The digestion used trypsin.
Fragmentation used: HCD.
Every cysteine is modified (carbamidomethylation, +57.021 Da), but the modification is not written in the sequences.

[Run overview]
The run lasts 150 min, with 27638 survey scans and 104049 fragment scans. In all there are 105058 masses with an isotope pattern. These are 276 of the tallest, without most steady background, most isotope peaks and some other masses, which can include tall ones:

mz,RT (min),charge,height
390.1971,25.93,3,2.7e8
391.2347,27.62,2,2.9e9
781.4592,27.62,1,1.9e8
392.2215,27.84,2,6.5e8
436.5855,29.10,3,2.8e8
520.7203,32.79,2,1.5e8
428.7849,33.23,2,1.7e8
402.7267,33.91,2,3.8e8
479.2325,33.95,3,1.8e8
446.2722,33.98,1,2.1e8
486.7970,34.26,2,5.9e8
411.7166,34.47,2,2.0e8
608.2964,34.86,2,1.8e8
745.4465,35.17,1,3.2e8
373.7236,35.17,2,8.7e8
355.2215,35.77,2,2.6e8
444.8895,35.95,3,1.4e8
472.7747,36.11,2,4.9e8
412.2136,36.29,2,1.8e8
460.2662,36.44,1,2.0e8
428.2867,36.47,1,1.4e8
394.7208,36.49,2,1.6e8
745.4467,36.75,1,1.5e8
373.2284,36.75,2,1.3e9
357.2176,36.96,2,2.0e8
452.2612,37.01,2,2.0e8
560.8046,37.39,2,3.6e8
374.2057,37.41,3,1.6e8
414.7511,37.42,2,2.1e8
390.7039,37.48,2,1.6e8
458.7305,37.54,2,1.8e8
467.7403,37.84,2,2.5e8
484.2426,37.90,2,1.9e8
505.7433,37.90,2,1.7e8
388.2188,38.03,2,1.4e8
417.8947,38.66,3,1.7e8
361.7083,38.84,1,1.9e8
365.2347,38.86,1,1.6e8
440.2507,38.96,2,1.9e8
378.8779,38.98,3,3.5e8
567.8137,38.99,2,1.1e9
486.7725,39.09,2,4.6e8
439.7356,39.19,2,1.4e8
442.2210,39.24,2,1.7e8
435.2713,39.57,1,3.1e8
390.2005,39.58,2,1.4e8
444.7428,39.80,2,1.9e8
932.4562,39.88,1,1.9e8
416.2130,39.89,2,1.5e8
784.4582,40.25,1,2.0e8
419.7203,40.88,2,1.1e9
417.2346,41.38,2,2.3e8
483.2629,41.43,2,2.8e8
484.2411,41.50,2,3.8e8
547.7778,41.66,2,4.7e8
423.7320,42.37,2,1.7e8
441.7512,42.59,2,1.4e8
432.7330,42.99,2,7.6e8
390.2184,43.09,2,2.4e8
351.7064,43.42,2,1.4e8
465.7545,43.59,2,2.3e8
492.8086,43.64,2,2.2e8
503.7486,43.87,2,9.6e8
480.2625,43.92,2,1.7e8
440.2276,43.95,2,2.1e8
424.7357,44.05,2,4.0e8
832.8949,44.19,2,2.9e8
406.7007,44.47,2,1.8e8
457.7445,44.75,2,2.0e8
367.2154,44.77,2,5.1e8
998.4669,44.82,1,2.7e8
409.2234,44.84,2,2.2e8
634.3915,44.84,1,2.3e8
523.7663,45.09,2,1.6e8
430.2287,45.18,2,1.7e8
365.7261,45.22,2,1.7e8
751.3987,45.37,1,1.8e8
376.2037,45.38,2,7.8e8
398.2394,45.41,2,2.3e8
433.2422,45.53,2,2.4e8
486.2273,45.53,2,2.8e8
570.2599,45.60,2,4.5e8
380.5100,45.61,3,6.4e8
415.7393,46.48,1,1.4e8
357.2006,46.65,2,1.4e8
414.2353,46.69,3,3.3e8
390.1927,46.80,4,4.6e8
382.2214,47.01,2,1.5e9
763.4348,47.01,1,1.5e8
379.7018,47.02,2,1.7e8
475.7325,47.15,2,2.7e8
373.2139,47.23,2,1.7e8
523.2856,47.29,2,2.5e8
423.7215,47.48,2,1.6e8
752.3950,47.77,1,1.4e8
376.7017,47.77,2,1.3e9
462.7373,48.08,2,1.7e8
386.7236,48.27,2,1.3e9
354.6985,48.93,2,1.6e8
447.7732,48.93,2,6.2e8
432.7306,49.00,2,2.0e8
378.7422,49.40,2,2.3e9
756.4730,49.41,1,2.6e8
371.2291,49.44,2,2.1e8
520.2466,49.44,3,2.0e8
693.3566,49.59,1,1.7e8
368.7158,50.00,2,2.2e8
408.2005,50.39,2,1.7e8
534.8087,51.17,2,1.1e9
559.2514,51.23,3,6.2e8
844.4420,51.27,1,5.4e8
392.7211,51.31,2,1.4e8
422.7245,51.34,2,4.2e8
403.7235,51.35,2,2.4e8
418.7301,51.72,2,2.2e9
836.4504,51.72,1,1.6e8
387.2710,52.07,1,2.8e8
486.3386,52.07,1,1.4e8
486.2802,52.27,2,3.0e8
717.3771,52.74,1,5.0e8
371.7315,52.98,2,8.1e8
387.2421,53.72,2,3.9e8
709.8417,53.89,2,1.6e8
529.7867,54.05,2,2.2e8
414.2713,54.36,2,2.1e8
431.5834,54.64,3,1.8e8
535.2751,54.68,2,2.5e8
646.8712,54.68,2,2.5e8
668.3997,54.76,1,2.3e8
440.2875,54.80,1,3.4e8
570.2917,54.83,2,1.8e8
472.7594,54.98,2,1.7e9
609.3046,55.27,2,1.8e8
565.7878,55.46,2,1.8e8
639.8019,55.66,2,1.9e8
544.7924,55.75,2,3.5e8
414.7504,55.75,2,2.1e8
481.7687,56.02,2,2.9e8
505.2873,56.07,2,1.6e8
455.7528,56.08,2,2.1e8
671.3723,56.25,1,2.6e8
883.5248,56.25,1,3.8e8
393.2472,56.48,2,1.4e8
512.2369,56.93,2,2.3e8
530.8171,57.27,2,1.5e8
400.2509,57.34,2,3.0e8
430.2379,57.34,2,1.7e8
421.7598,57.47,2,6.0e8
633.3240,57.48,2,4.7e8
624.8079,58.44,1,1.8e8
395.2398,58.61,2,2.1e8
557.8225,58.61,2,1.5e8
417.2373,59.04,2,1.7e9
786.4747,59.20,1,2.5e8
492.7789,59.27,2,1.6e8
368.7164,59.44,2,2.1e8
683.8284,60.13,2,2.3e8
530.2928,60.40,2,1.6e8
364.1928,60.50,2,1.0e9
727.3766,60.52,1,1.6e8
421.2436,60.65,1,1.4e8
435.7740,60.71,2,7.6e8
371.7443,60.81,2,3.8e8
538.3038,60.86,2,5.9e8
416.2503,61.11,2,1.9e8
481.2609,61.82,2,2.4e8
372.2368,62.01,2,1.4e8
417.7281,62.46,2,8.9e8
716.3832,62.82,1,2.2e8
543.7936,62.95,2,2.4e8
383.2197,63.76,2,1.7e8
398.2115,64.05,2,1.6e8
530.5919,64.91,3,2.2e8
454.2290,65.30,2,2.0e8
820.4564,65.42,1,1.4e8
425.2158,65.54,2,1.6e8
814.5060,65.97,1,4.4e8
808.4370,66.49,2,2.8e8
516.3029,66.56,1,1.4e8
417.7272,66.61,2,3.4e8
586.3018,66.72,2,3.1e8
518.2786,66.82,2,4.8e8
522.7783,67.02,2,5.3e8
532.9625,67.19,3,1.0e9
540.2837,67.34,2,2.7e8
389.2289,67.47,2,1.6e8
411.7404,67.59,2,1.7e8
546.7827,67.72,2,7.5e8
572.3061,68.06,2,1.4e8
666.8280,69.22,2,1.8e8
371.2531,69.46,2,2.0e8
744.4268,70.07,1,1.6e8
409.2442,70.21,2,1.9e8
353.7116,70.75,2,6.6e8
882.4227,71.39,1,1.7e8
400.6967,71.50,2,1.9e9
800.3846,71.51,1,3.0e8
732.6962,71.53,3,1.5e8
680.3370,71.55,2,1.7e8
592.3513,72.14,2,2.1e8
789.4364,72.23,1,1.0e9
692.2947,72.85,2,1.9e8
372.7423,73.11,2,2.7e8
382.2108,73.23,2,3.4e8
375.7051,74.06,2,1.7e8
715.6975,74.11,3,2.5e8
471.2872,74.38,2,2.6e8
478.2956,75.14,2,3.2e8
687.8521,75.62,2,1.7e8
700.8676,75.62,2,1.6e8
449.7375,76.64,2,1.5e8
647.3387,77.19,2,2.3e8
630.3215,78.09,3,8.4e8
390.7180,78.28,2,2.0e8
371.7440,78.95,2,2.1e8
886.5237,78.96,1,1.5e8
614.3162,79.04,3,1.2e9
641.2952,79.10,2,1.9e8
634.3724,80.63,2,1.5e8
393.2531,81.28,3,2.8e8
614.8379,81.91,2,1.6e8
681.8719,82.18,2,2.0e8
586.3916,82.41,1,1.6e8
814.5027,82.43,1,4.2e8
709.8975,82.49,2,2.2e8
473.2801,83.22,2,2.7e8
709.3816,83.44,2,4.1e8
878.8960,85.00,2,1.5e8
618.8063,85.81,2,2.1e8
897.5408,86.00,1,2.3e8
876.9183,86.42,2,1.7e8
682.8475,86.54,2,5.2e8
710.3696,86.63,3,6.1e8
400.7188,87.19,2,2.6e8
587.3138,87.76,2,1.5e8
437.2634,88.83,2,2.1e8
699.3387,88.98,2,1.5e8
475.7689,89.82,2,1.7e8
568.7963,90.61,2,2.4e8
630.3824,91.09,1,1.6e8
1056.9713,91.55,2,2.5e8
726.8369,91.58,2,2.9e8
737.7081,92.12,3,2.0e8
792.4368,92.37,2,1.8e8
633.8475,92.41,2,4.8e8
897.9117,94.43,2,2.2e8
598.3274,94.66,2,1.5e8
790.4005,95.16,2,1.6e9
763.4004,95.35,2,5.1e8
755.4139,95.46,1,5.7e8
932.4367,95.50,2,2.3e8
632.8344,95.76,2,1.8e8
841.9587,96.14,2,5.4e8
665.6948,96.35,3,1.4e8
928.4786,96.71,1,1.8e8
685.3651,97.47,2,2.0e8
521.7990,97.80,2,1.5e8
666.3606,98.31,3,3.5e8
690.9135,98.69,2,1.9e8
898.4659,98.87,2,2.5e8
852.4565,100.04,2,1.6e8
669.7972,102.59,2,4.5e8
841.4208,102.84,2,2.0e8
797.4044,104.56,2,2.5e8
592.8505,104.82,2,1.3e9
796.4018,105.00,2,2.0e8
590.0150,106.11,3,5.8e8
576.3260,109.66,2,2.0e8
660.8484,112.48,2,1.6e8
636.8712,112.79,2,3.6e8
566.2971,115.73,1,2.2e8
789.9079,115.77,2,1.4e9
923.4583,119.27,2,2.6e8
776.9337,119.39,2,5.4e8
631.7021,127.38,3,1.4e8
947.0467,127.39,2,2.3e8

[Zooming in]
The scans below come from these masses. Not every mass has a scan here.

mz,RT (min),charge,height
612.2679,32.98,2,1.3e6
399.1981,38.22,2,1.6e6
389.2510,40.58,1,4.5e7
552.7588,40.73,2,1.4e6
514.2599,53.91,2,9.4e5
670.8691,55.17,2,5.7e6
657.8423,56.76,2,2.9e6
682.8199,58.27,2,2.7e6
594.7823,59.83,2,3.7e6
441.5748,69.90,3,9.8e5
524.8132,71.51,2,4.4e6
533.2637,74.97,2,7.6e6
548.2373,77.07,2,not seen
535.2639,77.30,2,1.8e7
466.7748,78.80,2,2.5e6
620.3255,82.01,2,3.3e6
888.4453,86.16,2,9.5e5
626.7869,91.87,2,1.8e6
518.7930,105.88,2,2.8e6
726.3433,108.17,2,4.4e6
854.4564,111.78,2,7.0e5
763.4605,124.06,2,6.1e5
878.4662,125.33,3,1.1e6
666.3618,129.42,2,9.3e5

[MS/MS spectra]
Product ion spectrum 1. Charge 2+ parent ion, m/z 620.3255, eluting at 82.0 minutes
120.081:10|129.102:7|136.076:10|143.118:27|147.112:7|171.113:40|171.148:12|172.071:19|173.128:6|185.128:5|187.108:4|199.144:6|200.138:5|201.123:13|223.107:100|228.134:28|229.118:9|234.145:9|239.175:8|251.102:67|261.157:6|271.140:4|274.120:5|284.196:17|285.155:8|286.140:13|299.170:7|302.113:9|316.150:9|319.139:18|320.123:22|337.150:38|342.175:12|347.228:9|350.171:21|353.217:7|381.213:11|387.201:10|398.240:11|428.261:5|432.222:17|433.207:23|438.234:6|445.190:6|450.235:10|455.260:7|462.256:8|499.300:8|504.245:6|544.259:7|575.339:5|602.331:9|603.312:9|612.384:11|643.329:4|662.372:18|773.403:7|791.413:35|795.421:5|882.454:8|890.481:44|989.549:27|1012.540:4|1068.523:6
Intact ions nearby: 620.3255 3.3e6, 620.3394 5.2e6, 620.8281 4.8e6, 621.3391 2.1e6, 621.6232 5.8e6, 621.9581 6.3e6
Assigned peaks:
a2	223.107
b2	251.102
y8	890.481
y7	791.413
y9	989.549
b3	350.171
y6	662.372
internal-SL	201.123
internal-VV-CO	171.148
immonium Y	136.076
y7-H2O++	387.201
y2	234.145
y3	347.228
internal-VE	229.118
internal-VES	316.150
y4	462.256
y1	147.112
y1-H2O	129.102
y7-H2O	773.403
internal-ESLD	445.190
internal-SL-CO	173.128
internal-VV	199.144
y5	575.339
Best candidate: SYVVESLDISK
Reliability: almost certain
Further peaks fit a co-eluting peptide: GLDASTALEYAK, charge 2, m/z 619.82; its peaks: b2 171.113, b3 286.140, y3 381.213, y7 795.421, y8 882.454, y10 1068.523

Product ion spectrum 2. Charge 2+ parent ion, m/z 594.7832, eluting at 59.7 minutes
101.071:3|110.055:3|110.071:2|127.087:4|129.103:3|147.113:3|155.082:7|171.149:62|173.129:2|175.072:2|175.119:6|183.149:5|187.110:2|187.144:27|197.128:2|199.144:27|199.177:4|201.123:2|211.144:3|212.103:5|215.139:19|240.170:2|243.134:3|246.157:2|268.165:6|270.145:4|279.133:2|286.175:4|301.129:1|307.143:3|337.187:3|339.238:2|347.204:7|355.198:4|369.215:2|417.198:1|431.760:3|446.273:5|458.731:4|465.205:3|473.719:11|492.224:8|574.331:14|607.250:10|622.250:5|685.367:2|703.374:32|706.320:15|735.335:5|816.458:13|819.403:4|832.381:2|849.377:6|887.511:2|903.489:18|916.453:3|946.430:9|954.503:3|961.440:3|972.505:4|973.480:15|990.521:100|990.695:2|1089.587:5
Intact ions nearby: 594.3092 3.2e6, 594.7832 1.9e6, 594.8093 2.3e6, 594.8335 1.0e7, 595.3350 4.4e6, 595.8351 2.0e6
Assigned peaks:
a2	215.139
y8++	473.719
y8	946.430
y7	849.377
y5	622.250
y6	735.335
y1	147.113
y8-NH3++	465.205
y1-H2O	129.103
b2	243.134
Best candidate: EIPNLGCEEK
Reliability: more likely than not

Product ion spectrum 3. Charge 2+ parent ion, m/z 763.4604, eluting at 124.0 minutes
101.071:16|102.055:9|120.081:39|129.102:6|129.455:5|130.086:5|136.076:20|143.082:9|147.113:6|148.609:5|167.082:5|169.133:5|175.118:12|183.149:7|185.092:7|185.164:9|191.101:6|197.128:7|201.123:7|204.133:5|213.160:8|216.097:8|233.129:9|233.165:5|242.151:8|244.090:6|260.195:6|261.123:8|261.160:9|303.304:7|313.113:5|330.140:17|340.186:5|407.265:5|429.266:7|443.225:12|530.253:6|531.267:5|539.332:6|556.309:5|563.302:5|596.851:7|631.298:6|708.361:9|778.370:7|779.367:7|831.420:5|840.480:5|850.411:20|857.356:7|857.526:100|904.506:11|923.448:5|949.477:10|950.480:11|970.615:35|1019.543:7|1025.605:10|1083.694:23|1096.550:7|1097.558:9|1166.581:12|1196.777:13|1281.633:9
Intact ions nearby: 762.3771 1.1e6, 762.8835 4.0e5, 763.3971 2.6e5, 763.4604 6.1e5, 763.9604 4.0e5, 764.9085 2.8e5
Assigned peaks:
y7	857.526
y8	970.615
y9	1083.694
immonium Y	136.076
b3	330.140
immonium Q	101.071
y10	1196.777
b4	443.225
y1	175.118
y7++	429.266
b5	556.309
internal-PPLV	407.265
b3-NH3	313.113
Best candidate: NSQLLLPPLVLYR
Reliability: highly likely

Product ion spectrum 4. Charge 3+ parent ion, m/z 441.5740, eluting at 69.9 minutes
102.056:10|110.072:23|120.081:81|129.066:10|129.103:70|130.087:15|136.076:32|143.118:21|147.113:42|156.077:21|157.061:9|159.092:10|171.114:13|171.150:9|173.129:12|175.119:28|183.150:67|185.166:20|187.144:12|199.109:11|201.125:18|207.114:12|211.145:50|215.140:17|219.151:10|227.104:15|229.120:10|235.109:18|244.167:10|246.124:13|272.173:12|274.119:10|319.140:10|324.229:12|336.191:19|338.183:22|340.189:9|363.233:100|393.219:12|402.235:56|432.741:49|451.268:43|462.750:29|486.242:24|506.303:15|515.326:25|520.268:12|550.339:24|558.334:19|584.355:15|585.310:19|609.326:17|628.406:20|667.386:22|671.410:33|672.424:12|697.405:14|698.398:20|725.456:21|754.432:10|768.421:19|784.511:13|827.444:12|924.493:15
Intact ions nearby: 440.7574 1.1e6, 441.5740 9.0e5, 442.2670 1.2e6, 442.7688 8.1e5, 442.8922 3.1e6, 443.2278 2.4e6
Assigned peaks:
y8++	462.750
y1	175.119
y4	486.242
immonium H	110.072
a2	143.118
y6	698.398
y5	585.310
y4-NH3++	235.109
b9	924.493
b2	171.114
y7	827.444
y9++	520.268
immonium E	102.056
Best candidate: LGLDPEIVSHSR
Reliability: almost certain

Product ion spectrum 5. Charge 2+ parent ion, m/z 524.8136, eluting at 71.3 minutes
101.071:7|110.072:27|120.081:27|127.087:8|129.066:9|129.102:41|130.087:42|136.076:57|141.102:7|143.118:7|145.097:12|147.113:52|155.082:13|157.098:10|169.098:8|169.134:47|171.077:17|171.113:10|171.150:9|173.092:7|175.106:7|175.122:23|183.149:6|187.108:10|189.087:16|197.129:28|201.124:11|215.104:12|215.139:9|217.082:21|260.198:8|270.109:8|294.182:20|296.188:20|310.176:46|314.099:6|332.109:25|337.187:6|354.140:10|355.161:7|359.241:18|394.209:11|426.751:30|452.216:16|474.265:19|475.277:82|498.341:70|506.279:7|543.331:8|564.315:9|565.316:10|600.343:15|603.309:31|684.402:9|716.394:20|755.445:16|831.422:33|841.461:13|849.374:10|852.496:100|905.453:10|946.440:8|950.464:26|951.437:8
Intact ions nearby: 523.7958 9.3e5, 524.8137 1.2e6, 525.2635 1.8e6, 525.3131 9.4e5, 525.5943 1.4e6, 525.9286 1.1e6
Assigned peaks:
y8	852.496
y9++	475.277
y4	498.341
a2	169.134
y8++	426.751
b2	197.129
y1	175.122
b3	294.182
internal-PPAAD	452.216
y7	755.445
y6	684.402
internal-PAAD	355.161
internal-PPAA	337.187
Best candidate: VPPAADPLLR
Reliability: almost certain
Further peaks fit a co-eluting peptide: TDDLEDALR, charge 2, m/z 524.25; its peaks: b2 217.082, b3 332.109, y3 359.241, y4 474.265, y5 603.309, y6 716.394, y7 831.422

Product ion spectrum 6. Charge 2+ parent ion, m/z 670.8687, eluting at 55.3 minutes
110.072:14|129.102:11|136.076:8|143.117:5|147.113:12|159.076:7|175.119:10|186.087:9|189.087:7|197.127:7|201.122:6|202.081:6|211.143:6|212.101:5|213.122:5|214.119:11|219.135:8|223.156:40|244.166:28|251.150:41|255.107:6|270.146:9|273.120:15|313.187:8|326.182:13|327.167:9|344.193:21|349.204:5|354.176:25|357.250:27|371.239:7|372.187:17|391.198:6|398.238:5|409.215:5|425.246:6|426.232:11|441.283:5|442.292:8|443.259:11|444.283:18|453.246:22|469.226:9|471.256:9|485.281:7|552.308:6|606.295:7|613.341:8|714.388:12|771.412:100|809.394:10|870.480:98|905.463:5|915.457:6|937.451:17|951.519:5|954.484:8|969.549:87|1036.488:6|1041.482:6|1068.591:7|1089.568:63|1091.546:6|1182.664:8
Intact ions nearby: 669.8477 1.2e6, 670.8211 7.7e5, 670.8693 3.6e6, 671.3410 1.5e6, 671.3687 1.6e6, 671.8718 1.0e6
Assigned peaks:
y7	771.412
y8	870.480
y9	969.549
b5-H2O	354.176
b6-H2O	453.246
a5	344.193
b5	372.187
b4	273.120
y6	714.388
a6	443.259
internal-GGV	214.119
y1	175.119
b6	471.256
y12	1182.664
internal-GGVV	313.187
y5	613.341
y3	371.239
y4	485.281
b2	159.076
internal-PV	197.127
b7-H2O	552.308
b4-H2O	255.107
internal-NP	212.101
Best candidate: GTGGVVVGTQNPVR
Reliability: almost certain

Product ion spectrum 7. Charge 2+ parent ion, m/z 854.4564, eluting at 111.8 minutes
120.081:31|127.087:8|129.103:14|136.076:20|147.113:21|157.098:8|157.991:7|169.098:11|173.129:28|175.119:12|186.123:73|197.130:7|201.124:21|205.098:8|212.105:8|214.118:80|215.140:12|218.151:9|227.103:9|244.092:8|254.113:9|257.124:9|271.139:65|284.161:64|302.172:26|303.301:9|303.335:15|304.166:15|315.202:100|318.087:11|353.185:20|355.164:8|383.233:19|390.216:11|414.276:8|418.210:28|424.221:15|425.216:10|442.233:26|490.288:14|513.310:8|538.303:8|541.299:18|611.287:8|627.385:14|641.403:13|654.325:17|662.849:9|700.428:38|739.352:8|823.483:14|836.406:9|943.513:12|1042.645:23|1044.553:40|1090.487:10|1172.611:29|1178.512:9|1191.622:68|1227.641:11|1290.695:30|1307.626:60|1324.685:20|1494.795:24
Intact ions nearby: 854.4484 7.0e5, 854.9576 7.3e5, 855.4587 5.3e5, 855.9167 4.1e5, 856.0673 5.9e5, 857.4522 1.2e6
Assigned peaks:
b2	214.118
a2	186.123
y10	1191.622
b3	271.139
y9	1044.553
y6	700.428
immonium F	120.081
y11	1290.695
b4	418.210
y13	1494.795
y1	147.113
internal-VGF	304.166
y1-H2O	129.103
y4	490.288
y8	943.513
a4	390.216
b3-NH3	254.113
Best candidate: NVGFVFTNEPLTEIK
Reliability: almost certain

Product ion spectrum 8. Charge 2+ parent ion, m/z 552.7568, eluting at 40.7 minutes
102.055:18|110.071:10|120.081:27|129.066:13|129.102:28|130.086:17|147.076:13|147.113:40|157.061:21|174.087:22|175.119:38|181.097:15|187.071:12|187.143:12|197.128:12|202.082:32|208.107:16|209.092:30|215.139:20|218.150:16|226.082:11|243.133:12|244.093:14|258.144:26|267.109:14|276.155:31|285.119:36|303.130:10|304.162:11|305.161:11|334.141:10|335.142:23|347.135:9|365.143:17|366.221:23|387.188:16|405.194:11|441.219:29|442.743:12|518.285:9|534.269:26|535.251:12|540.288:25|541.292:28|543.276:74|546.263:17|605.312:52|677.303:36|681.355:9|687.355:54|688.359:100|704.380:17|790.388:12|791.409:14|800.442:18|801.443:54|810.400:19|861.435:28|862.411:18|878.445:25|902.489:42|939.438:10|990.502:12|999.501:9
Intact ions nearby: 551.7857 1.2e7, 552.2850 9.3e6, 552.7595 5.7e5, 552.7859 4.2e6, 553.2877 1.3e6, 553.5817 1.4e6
Assigned peaks:
y1	175.119
y5	677.303
a1	102.055
y4	546.263
y6-NH3++	387.188
b2	244.093
y6	790.388
b2-H2O	226.082
Best candidate: ENALMEQNR
Reliability: highly likely
Further peaks fit a co-eluting peptide: NSTIFVHER, charge 2, m/z 551.79; its peaks: b2 202.082, b3 303.130, y2 304.162, y3 441.219, y4 540.288, y5 687.355, y6 800.442

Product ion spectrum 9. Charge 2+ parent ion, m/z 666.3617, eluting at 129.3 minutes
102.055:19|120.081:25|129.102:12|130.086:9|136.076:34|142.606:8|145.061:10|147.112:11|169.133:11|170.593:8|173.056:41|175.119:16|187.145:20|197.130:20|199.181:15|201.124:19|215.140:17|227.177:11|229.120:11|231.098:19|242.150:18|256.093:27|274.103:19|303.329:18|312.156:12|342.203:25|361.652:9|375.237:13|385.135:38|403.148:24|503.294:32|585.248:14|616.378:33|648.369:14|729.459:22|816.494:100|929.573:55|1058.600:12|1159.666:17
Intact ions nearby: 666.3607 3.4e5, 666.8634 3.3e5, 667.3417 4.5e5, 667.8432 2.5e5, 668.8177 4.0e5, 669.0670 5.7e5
Assigned peaks: nothing assigned
Best candidate: not identified

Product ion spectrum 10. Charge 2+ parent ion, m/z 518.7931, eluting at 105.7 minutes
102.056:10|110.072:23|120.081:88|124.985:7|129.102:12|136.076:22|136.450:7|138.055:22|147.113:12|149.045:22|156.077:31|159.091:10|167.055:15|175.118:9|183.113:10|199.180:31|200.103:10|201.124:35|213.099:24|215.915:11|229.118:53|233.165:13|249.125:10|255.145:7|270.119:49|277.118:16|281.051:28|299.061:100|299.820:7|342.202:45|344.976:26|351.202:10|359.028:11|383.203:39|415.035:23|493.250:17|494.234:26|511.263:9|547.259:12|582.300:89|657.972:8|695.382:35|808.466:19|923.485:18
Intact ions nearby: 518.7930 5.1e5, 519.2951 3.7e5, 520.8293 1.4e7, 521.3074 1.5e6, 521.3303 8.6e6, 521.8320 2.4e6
Assigned peaks:
y6	582.300
b2	229.118
y3	270.119
b3	342.202
y4	383.203
a2	201.124
y7	695.382
y1	156.077
y5-NH3	494.234
y2	213.099
immonium H	110.072
y8	808.466
y9	923.485
internal-AQ	200.103
y5	511.263
Best candidate: LDLLAQLGGH
Reliability: almost certain

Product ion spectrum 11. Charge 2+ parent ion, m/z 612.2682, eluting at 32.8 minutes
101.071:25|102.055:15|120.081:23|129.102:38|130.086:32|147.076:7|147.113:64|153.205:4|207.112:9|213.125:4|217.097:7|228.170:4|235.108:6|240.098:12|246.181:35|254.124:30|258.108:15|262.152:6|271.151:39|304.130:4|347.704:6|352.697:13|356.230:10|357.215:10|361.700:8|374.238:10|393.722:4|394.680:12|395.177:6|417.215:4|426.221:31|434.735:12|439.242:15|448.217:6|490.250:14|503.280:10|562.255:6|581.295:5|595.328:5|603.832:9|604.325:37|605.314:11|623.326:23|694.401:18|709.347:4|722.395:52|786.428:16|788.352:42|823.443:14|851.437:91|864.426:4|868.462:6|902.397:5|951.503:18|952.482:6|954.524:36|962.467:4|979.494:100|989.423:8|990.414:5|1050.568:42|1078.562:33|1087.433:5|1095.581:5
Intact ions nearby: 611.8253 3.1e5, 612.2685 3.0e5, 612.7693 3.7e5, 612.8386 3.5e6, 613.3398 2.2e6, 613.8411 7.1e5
Assigned peaks:
y7	788.352
immonium F	120.081
immonium E	102.055
y7++	394.680
a2	207.112
y9	989.423
b2-H2O	217.097
y5	562.255
y2	262.152
b2	235.108
y4	448.217
y8	902.397
b3-H2O	304.130
Best candidate: FSSNPENGESR
Reliability: highly likely

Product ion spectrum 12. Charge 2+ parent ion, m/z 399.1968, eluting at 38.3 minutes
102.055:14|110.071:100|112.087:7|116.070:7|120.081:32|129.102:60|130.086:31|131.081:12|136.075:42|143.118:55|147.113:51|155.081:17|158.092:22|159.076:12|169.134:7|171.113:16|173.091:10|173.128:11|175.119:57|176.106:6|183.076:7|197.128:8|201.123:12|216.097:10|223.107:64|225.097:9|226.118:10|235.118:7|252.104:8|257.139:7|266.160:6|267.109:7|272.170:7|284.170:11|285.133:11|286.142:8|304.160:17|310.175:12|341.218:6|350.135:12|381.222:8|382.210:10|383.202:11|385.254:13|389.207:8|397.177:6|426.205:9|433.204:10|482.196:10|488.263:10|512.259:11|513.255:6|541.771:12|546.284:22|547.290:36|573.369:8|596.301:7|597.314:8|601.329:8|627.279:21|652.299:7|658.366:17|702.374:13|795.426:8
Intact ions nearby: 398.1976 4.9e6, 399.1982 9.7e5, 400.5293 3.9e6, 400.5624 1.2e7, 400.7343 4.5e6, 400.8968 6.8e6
Assigned peaks: nothing assigned
Best candidate: no peptide assigned

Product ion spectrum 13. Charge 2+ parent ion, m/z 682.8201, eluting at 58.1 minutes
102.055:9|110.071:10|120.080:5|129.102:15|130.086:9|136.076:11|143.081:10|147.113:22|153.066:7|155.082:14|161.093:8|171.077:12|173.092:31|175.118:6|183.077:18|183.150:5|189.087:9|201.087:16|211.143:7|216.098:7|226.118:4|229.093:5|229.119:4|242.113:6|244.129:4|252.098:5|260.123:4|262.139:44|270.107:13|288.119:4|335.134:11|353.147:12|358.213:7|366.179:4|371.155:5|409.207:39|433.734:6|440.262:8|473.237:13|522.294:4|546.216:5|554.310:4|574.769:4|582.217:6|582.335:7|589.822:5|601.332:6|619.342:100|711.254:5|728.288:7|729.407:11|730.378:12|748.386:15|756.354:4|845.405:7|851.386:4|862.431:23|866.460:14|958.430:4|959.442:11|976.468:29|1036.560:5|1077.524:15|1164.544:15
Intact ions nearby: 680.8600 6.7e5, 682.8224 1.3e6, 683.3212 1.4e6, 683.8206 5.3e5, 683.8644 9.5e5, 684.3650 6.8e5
Assigned peaks:
y5	619.342
y2	262.139
y3	409.207
a2	173.092
y8	976.468
y7	862.431
y1	147.113
b2-H2O	183.077
b2	201.087
y1-H2O	129.102
y6	748.386
y10	1164.544
y9	1077.524
b3-H2O	270.107
internal-PLFD	473.237
y6-H2O	730.378
internal-ST-H2O	171.077
y8-NH3	959.442
internal-ST	189.087
y1-NH3	130.086
a1	102.055
internal-ST-CO	161.093
b7-H2O	728.288
internal-PL	211.143
internal-TN	216.098
y7-NH3	845.405
internal-PLF	358.213
y5-H2O	601.332
immonium F	120.080
internal-PL-CO	183.150
b4-H2O	371.155
internal-NN	229.093
b3	288.119
y4	522.294
y2-H2O	244.129
y6-NH3++	366.179
a3	260.123
Best candidate: EASTNNEPLFDK
Reliability: almost certain

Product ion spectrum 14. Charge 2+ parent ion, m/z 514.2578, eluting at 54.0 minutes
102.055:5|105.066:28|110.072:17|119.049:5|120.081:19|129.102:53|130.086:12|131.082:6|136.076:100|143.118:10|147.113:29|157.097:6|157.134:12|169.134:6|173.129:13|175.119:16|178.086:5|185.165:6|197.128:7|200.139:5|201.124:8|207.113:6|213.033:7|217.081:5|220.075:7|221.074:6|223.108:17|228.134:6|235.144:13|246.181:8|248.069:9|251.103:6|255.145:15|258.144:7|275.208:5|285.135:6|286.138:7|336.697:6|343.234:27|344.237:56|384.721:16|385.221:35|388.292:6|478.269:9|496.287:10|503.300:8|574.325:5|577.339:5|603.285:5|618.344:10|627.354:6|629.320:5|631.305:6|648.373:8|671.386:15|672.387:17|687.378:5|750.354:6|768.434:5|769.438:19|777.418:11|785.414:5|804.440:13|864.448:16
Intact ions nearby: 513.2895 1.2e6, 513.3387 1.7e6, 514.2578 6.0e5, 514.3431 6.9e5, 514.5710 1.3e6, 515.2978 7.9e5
Assigned peaks:
immonium Y	136.076
y1-H2O	129.102
y1	147.113
a2	223.108
y8	864.448
y1-NH3	130.086
y7	777.418
y4	478.269
y6	648.373
y2	246.181
b2	251.103
immonium E	102.055
y5	577.339
Best candidate: YSEAVTMVK
Reliability: almost certain

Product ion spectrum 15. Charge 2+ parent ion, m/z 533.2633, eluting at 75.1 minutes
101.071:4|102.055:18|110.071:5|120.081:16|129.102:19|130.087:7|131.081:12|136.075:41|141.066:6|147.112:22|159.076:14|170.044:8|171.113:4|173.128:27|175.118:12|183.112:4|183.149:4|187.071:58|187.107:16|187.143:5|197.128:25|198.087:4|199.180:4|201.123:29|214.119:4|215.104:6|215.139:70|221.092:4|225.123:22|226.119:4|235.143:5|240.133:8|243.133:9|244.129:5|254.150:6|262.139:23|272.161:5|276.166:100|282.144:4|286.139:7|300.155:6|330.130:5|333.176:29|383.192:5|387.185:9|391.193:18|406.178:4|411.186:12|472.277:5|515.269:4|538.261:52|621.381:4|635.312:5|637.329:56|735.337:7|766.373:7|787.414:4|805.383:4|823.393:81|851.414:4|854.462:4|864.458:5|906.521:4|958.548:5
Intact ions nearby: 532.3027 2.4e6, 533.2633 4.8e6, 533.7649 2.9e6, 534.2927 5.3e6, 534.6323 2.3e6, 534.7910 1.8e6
Assigned peaks:
y2	276.166
y7	823.393
a2	215.139
internal-GE	187.071
y5	637.329
y4	538.261
b2-H2O	225.123
a1	102.055
y3	391.193
immonium F	120.081
internal-GE-CO	159.076
b4-H2O	411.186
y1	175.118
b2	243.133
internal-GEV	286.139
y6	766.373
b3	300.155
a3	272.161
internal-LG	171.113
b3-H2O	282.144
y7-H2O	805.383
Best candidate: ELGEVFDTR
Reliability: almost certain

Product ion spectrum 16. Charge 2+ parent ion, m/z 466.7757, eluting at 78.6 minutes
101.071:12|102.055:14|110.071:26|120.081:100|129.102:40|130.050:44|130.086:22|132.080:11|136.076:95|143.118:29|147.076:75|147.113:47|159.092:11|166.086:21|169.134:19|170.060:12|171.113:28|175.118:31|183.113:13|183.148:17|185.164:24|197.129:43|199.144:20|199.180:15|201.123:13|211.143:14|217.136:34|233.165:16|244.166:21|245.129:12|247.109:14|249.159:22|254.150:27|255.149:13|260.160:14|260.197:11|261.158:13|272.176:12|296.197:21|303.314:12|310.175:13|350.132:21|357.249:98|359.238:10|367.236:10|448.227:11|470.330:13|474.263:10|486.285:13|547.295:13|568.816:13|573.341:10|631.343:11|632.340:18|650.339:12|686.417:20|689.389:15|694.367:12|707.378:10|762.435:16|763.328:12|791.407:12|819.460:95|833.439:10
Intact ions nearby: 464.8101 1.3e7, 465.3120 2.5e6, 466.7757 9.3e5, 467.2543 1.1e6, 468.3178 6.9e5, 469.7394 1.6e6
Assigned peaks:
y3	357.249
immonium Y	136.076
y7	819.460
y1	147.113
y1-H2O	129.102
a2	143.118
b2	171.113
y1-NH3	130.086
internal-GEY	350.132
y6	762.435
immonium E	102.055
y4	470.330
y2	260.197
Best candidate: IGEYLPLK
Reliability: almost certain

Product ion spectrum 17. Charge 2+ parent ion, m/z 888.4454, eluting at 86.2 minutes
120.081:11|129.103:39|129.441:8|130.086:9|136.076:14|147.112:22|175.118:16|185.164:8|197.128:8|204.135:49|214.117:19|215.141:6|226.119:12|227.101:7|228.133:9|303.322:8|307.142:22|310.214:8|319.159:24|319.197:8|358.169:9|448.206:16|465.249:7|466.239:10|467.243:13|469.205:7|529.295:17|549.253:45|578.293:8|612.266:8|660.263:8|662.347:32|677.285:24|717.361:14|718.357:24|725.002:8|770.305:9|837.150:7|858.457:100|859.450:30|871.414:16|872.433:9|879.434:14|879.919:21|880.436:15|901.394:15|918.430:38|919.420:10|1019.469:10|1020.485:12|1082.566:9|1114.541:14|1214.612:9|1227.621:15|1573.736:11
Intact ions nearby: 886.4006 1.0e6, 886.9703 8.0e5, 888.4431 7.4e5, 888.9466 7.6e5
Assigned peaks:
y8	858.457
y2	204.135
y5	549.253
y1-H2O	129.103
b8	918.430
y6	662.347
b6	677.285
y3	319.159
y1	147.112
precursor-NH3++	879.919
y4	448.206
b11	1227.621
b8-NH3	901.394
b10	1114.541
precursor-H2O++	879.434
b2-H2O	226.119
immonium F	120.081
b3	358.169
y11	1214.612
y1-NH3	130.086
y10-NH3	1082.566
internal-PV	197.128
internal-LPV	310.214
b6-NH3	660.263
b2-NH3	227.101
Best candidate: KDNGFDQLPVLTEDGK
Reliability: almost certain

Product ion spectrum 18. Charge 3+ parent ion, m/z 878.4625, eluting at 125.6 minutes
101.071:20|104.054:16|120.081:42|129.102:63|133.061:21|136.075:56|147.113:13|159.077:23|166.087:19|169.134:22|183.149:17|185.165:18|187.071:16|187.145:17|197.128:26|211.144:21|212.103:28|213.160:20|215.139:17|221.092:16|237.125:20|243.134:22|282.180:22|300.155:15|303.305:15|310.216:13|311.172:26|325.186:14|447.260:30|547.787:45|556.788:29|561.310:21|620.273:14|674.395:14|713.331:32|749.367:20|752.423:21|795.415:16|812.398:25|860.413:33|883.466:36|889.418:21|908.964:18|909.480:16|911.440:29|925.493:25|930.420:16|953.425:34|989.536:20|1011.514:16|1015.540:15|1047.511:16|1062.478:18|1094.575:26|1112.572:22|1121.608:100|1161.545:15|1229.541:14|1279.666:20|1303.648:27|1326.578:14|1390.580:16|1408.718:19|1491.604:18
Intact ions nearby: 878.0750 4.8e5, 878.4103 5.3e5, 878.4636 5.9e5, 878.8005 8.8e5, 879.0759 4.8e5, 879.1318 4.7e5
Assigned peaks:
y11	1121.608
b10-H2O++	547.787
immonium F	120.081
b8	883.466
y7	713.331
b10++	556.788
b10-H2O	1094.575
b6-H2O++	311.172
y9	925.493
y8	812.398
a2	159.077
b10	1112.572
y11++	561.310
b7	752.423
y1	133.061
y13	1279.666
immonium Q	101.071
y14	1408.718
immonium M	104.054
b9	1011.514
b2	187.071
b3	300.155
internal-PNL	325.186
Best candidate: DAIKPNLMQTLEGTPVLVHAGPFAN
Reliability: almost certain

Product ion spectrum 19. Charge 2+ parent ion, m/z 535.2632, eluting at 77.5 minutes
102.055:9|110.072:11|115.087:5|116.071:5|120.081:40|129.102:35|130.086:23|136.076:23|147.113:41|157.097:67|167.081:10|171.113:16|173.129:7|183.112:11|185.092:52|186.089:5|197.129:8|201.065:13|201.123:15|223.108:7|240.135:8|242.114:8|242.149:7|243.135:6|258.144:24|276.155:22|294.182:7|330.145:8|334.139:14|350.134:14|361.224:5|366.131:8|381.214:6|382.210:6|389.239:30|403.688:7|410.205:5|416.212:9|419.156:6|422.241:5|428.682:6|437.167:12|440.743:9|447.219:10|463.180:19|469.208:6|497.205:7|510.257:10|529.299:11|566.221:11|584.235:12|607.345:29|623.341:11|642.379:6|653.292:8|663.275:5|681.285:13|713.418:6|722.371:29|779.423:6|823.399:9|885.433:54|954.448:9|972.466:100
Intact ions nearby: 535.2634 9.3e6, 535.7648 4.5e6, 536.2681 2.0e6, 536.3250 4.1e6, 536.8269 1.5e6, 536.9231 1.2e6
Assigned peaks:
y1	147.113
immonium F	120.081
y1-H2O	129.102
y2-H2O	258.144
y1-NH3	130.086
immonium Y	136.076
y2	276.155
internal-DAF	334.139
b4	437.167
b5	584.235
b5-H2O	566.221
immonium E	102.055
b3	366.131
a2	223.108
b4-H2O	419.156
Best candidate: YSDAFIPEK
Reliability: highly likely

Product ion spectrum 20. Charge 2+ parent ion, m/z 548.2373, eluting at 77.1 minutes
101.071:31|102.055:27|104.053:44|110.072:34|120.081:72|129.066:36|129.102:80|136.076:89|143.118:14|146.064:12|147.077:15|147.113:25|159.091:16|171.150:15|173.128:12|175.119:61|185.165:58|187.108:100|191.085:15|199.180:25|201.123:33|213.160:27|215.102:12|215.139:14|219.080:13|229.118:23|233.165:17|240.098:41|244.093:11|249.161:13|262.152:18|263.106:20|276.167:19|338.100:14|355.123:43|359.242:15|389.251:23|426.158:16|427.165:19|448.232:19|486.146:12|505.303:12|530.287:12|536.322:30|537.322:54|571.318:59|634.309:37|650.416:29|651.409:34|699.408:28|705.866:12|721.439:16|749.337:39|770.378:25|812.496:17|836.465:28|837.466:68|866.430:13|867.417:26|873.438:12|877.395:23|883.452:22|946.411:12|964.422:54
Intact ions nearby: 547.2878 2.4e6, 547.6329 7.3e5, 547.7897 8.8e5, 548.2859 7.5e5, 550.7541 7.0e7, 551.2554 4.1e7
Assigned peaks:
y1	175.119
y7	964.422
immonium M	104.053
y5	749.337
y4	634.309
immonium Q	101.071
y6	877.395
y3	448.232
y2	262.152
immonium W	159.091
a2	191.085
b2	219.080
y7-H2O	946.411
Best candidate: MSQDWWSR
Reliability: almost certain

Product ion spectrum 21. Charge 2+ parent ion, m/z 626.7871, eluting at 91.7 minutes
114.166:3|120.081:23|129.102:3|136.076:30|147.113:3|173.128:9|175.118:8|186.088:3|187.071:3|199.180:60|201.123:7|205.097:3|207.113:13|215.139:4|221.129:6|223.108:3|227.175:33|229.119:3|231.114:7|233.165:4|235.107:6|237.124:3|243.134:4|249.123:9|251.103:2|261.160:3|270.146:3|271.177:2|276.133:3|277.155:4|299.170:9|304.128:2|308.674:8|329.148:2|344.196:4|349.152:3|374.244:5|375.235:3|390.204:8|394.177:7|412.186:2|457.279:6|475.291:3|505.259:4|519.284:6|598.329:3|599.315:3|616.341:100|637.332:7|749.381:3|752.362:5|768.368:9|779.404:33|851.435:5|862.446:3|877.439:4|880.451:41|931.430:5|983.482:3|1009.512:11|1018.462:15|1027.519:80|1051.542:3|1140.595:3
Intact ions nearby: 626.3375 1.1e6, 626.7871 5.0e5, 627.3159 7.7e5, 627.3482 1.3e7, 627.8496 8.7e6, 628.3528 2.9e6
Assigned peaks:
immonium Y	136.076
immonium F	120.081
y8	1018.462
a2	207.113
y6	768.368
y1	175.118
y5	637.332
b2	235.107
y7	931.430
y3	375.235
b3-H2O	304.128
y2-NH3	271.177
Best candidate: AYSYMFDSLR
Reliability: highly likely

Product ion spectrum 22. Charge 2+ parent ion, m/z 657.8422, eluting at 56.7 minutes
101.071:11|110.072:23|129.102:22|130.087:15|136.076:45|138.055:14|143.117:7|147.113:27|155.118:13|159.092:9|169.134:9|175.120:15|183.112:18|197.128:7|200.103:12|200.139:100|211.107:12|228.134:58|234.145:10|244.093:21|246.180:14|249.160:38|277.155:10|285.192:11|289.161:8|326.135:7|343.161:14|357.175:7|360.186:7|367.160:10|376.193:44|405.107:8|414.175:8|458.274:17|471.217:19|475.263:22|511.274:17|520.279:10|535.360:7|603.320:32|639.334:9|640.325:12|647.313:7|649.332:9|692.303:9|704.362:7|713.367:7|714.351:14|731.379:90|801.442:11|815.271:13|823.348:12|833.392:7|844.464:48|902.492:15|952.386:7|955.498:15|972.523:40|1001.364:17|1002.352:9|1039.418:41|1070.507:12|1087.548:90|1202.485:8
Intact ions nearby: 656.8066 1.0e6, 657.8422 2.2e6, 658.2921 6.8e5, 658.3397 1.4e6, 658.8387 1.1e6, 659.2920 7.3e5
Assigned peaks:
a2	200.139
y6	731.379
y9	1087.548
b2	228.134
y7	844.464
y3	376.193
y8	972.523
y5	603.320
y4	475.263
internal-DQ	244.093
b4	471.217
y1	175.120
y8-NH3	955.498
y6-NH3	714.351
b3	343.161
b2-NH3	211.107
immonium Q	101.071
precursor-NH3++	649.332
y2	289.161
y6-H2O	713.367
internal-LDQ	357.175
b3-NH3	326.135
Best candidate: NLDQIQQVSNR
Reliability: almost certain

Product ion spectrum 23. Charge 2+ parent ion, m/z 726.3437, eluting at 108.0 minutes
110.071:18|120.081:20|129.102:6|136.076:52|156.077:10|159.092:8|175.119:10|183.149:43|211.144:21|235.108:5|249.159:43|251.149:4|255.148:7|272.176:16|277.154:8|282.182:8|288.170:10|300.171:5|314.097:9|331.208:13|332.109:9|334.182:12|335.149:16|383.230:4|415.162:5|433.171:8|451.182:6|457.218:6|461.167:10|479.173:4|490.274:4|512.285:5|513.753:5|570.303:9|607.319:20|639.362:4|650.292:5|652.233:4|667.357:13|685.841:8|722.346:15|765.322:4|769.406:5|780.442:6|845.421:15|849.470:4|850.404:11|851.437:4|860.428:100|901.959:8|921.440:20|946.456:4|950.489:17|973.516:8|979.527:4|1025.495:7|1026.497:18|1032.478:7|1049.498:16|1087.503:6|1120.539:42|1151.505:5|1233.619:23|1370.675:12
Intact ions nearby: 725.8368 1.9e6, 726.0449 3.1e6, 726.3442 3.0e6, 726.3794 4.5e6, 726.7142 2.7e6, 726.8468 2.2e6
Assigned peaks:
y7	860.428
immonium F	120.081
y2	335.149
b4-H2O	461.167
y1	175.119
b3-H2O	314.097
b3	332.109
y8	973.516
a4	451.182
y5	650.292
b4	479.173
Best candidate: EDSFIPLSLDCR
Reliability: almost certain

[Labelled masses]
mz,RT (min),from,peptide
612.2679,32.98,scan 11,FSSNPENGESR
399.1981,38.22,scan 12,unassigned
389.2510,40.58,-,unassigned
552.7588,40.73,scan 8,ENALMEQNR
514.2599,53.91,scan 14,YSEAVTMVK
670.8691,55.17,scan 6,GTGGVVVGTQNPVR
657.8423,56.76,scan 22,NLDQIQQVSNR
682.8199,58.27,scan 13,EASTNNEPLFDK
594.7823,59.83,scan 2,EIPNLGCEEK (uncertain)
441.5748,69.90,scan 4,LGLDPEIVSHSR
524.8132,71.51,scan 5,VPPAADPLLR
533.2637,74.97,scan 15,ELGEVFDTR
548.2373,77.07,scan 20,MSQDWWSR
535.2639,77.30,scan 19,YSDAFIPEK
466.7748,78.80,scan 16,IGEYLPLK
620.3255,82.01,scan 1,SYVVESLDISK
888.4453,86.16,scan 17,KDNGFDQLPVLTEDGK
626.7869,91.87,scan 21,AYSYMFDSLR
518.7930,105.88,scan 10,LDLLAQLGGH
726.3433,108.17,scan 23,EDSFIPLSLDCR
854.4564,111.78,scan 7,NVGFVFTNEPLTEIK
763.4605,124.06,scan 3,NSQLLLPPLVLYR
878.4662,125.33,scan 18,DAIKPNLMQTLEGTPVLVHAGPFAN
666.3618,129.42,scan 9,unassigned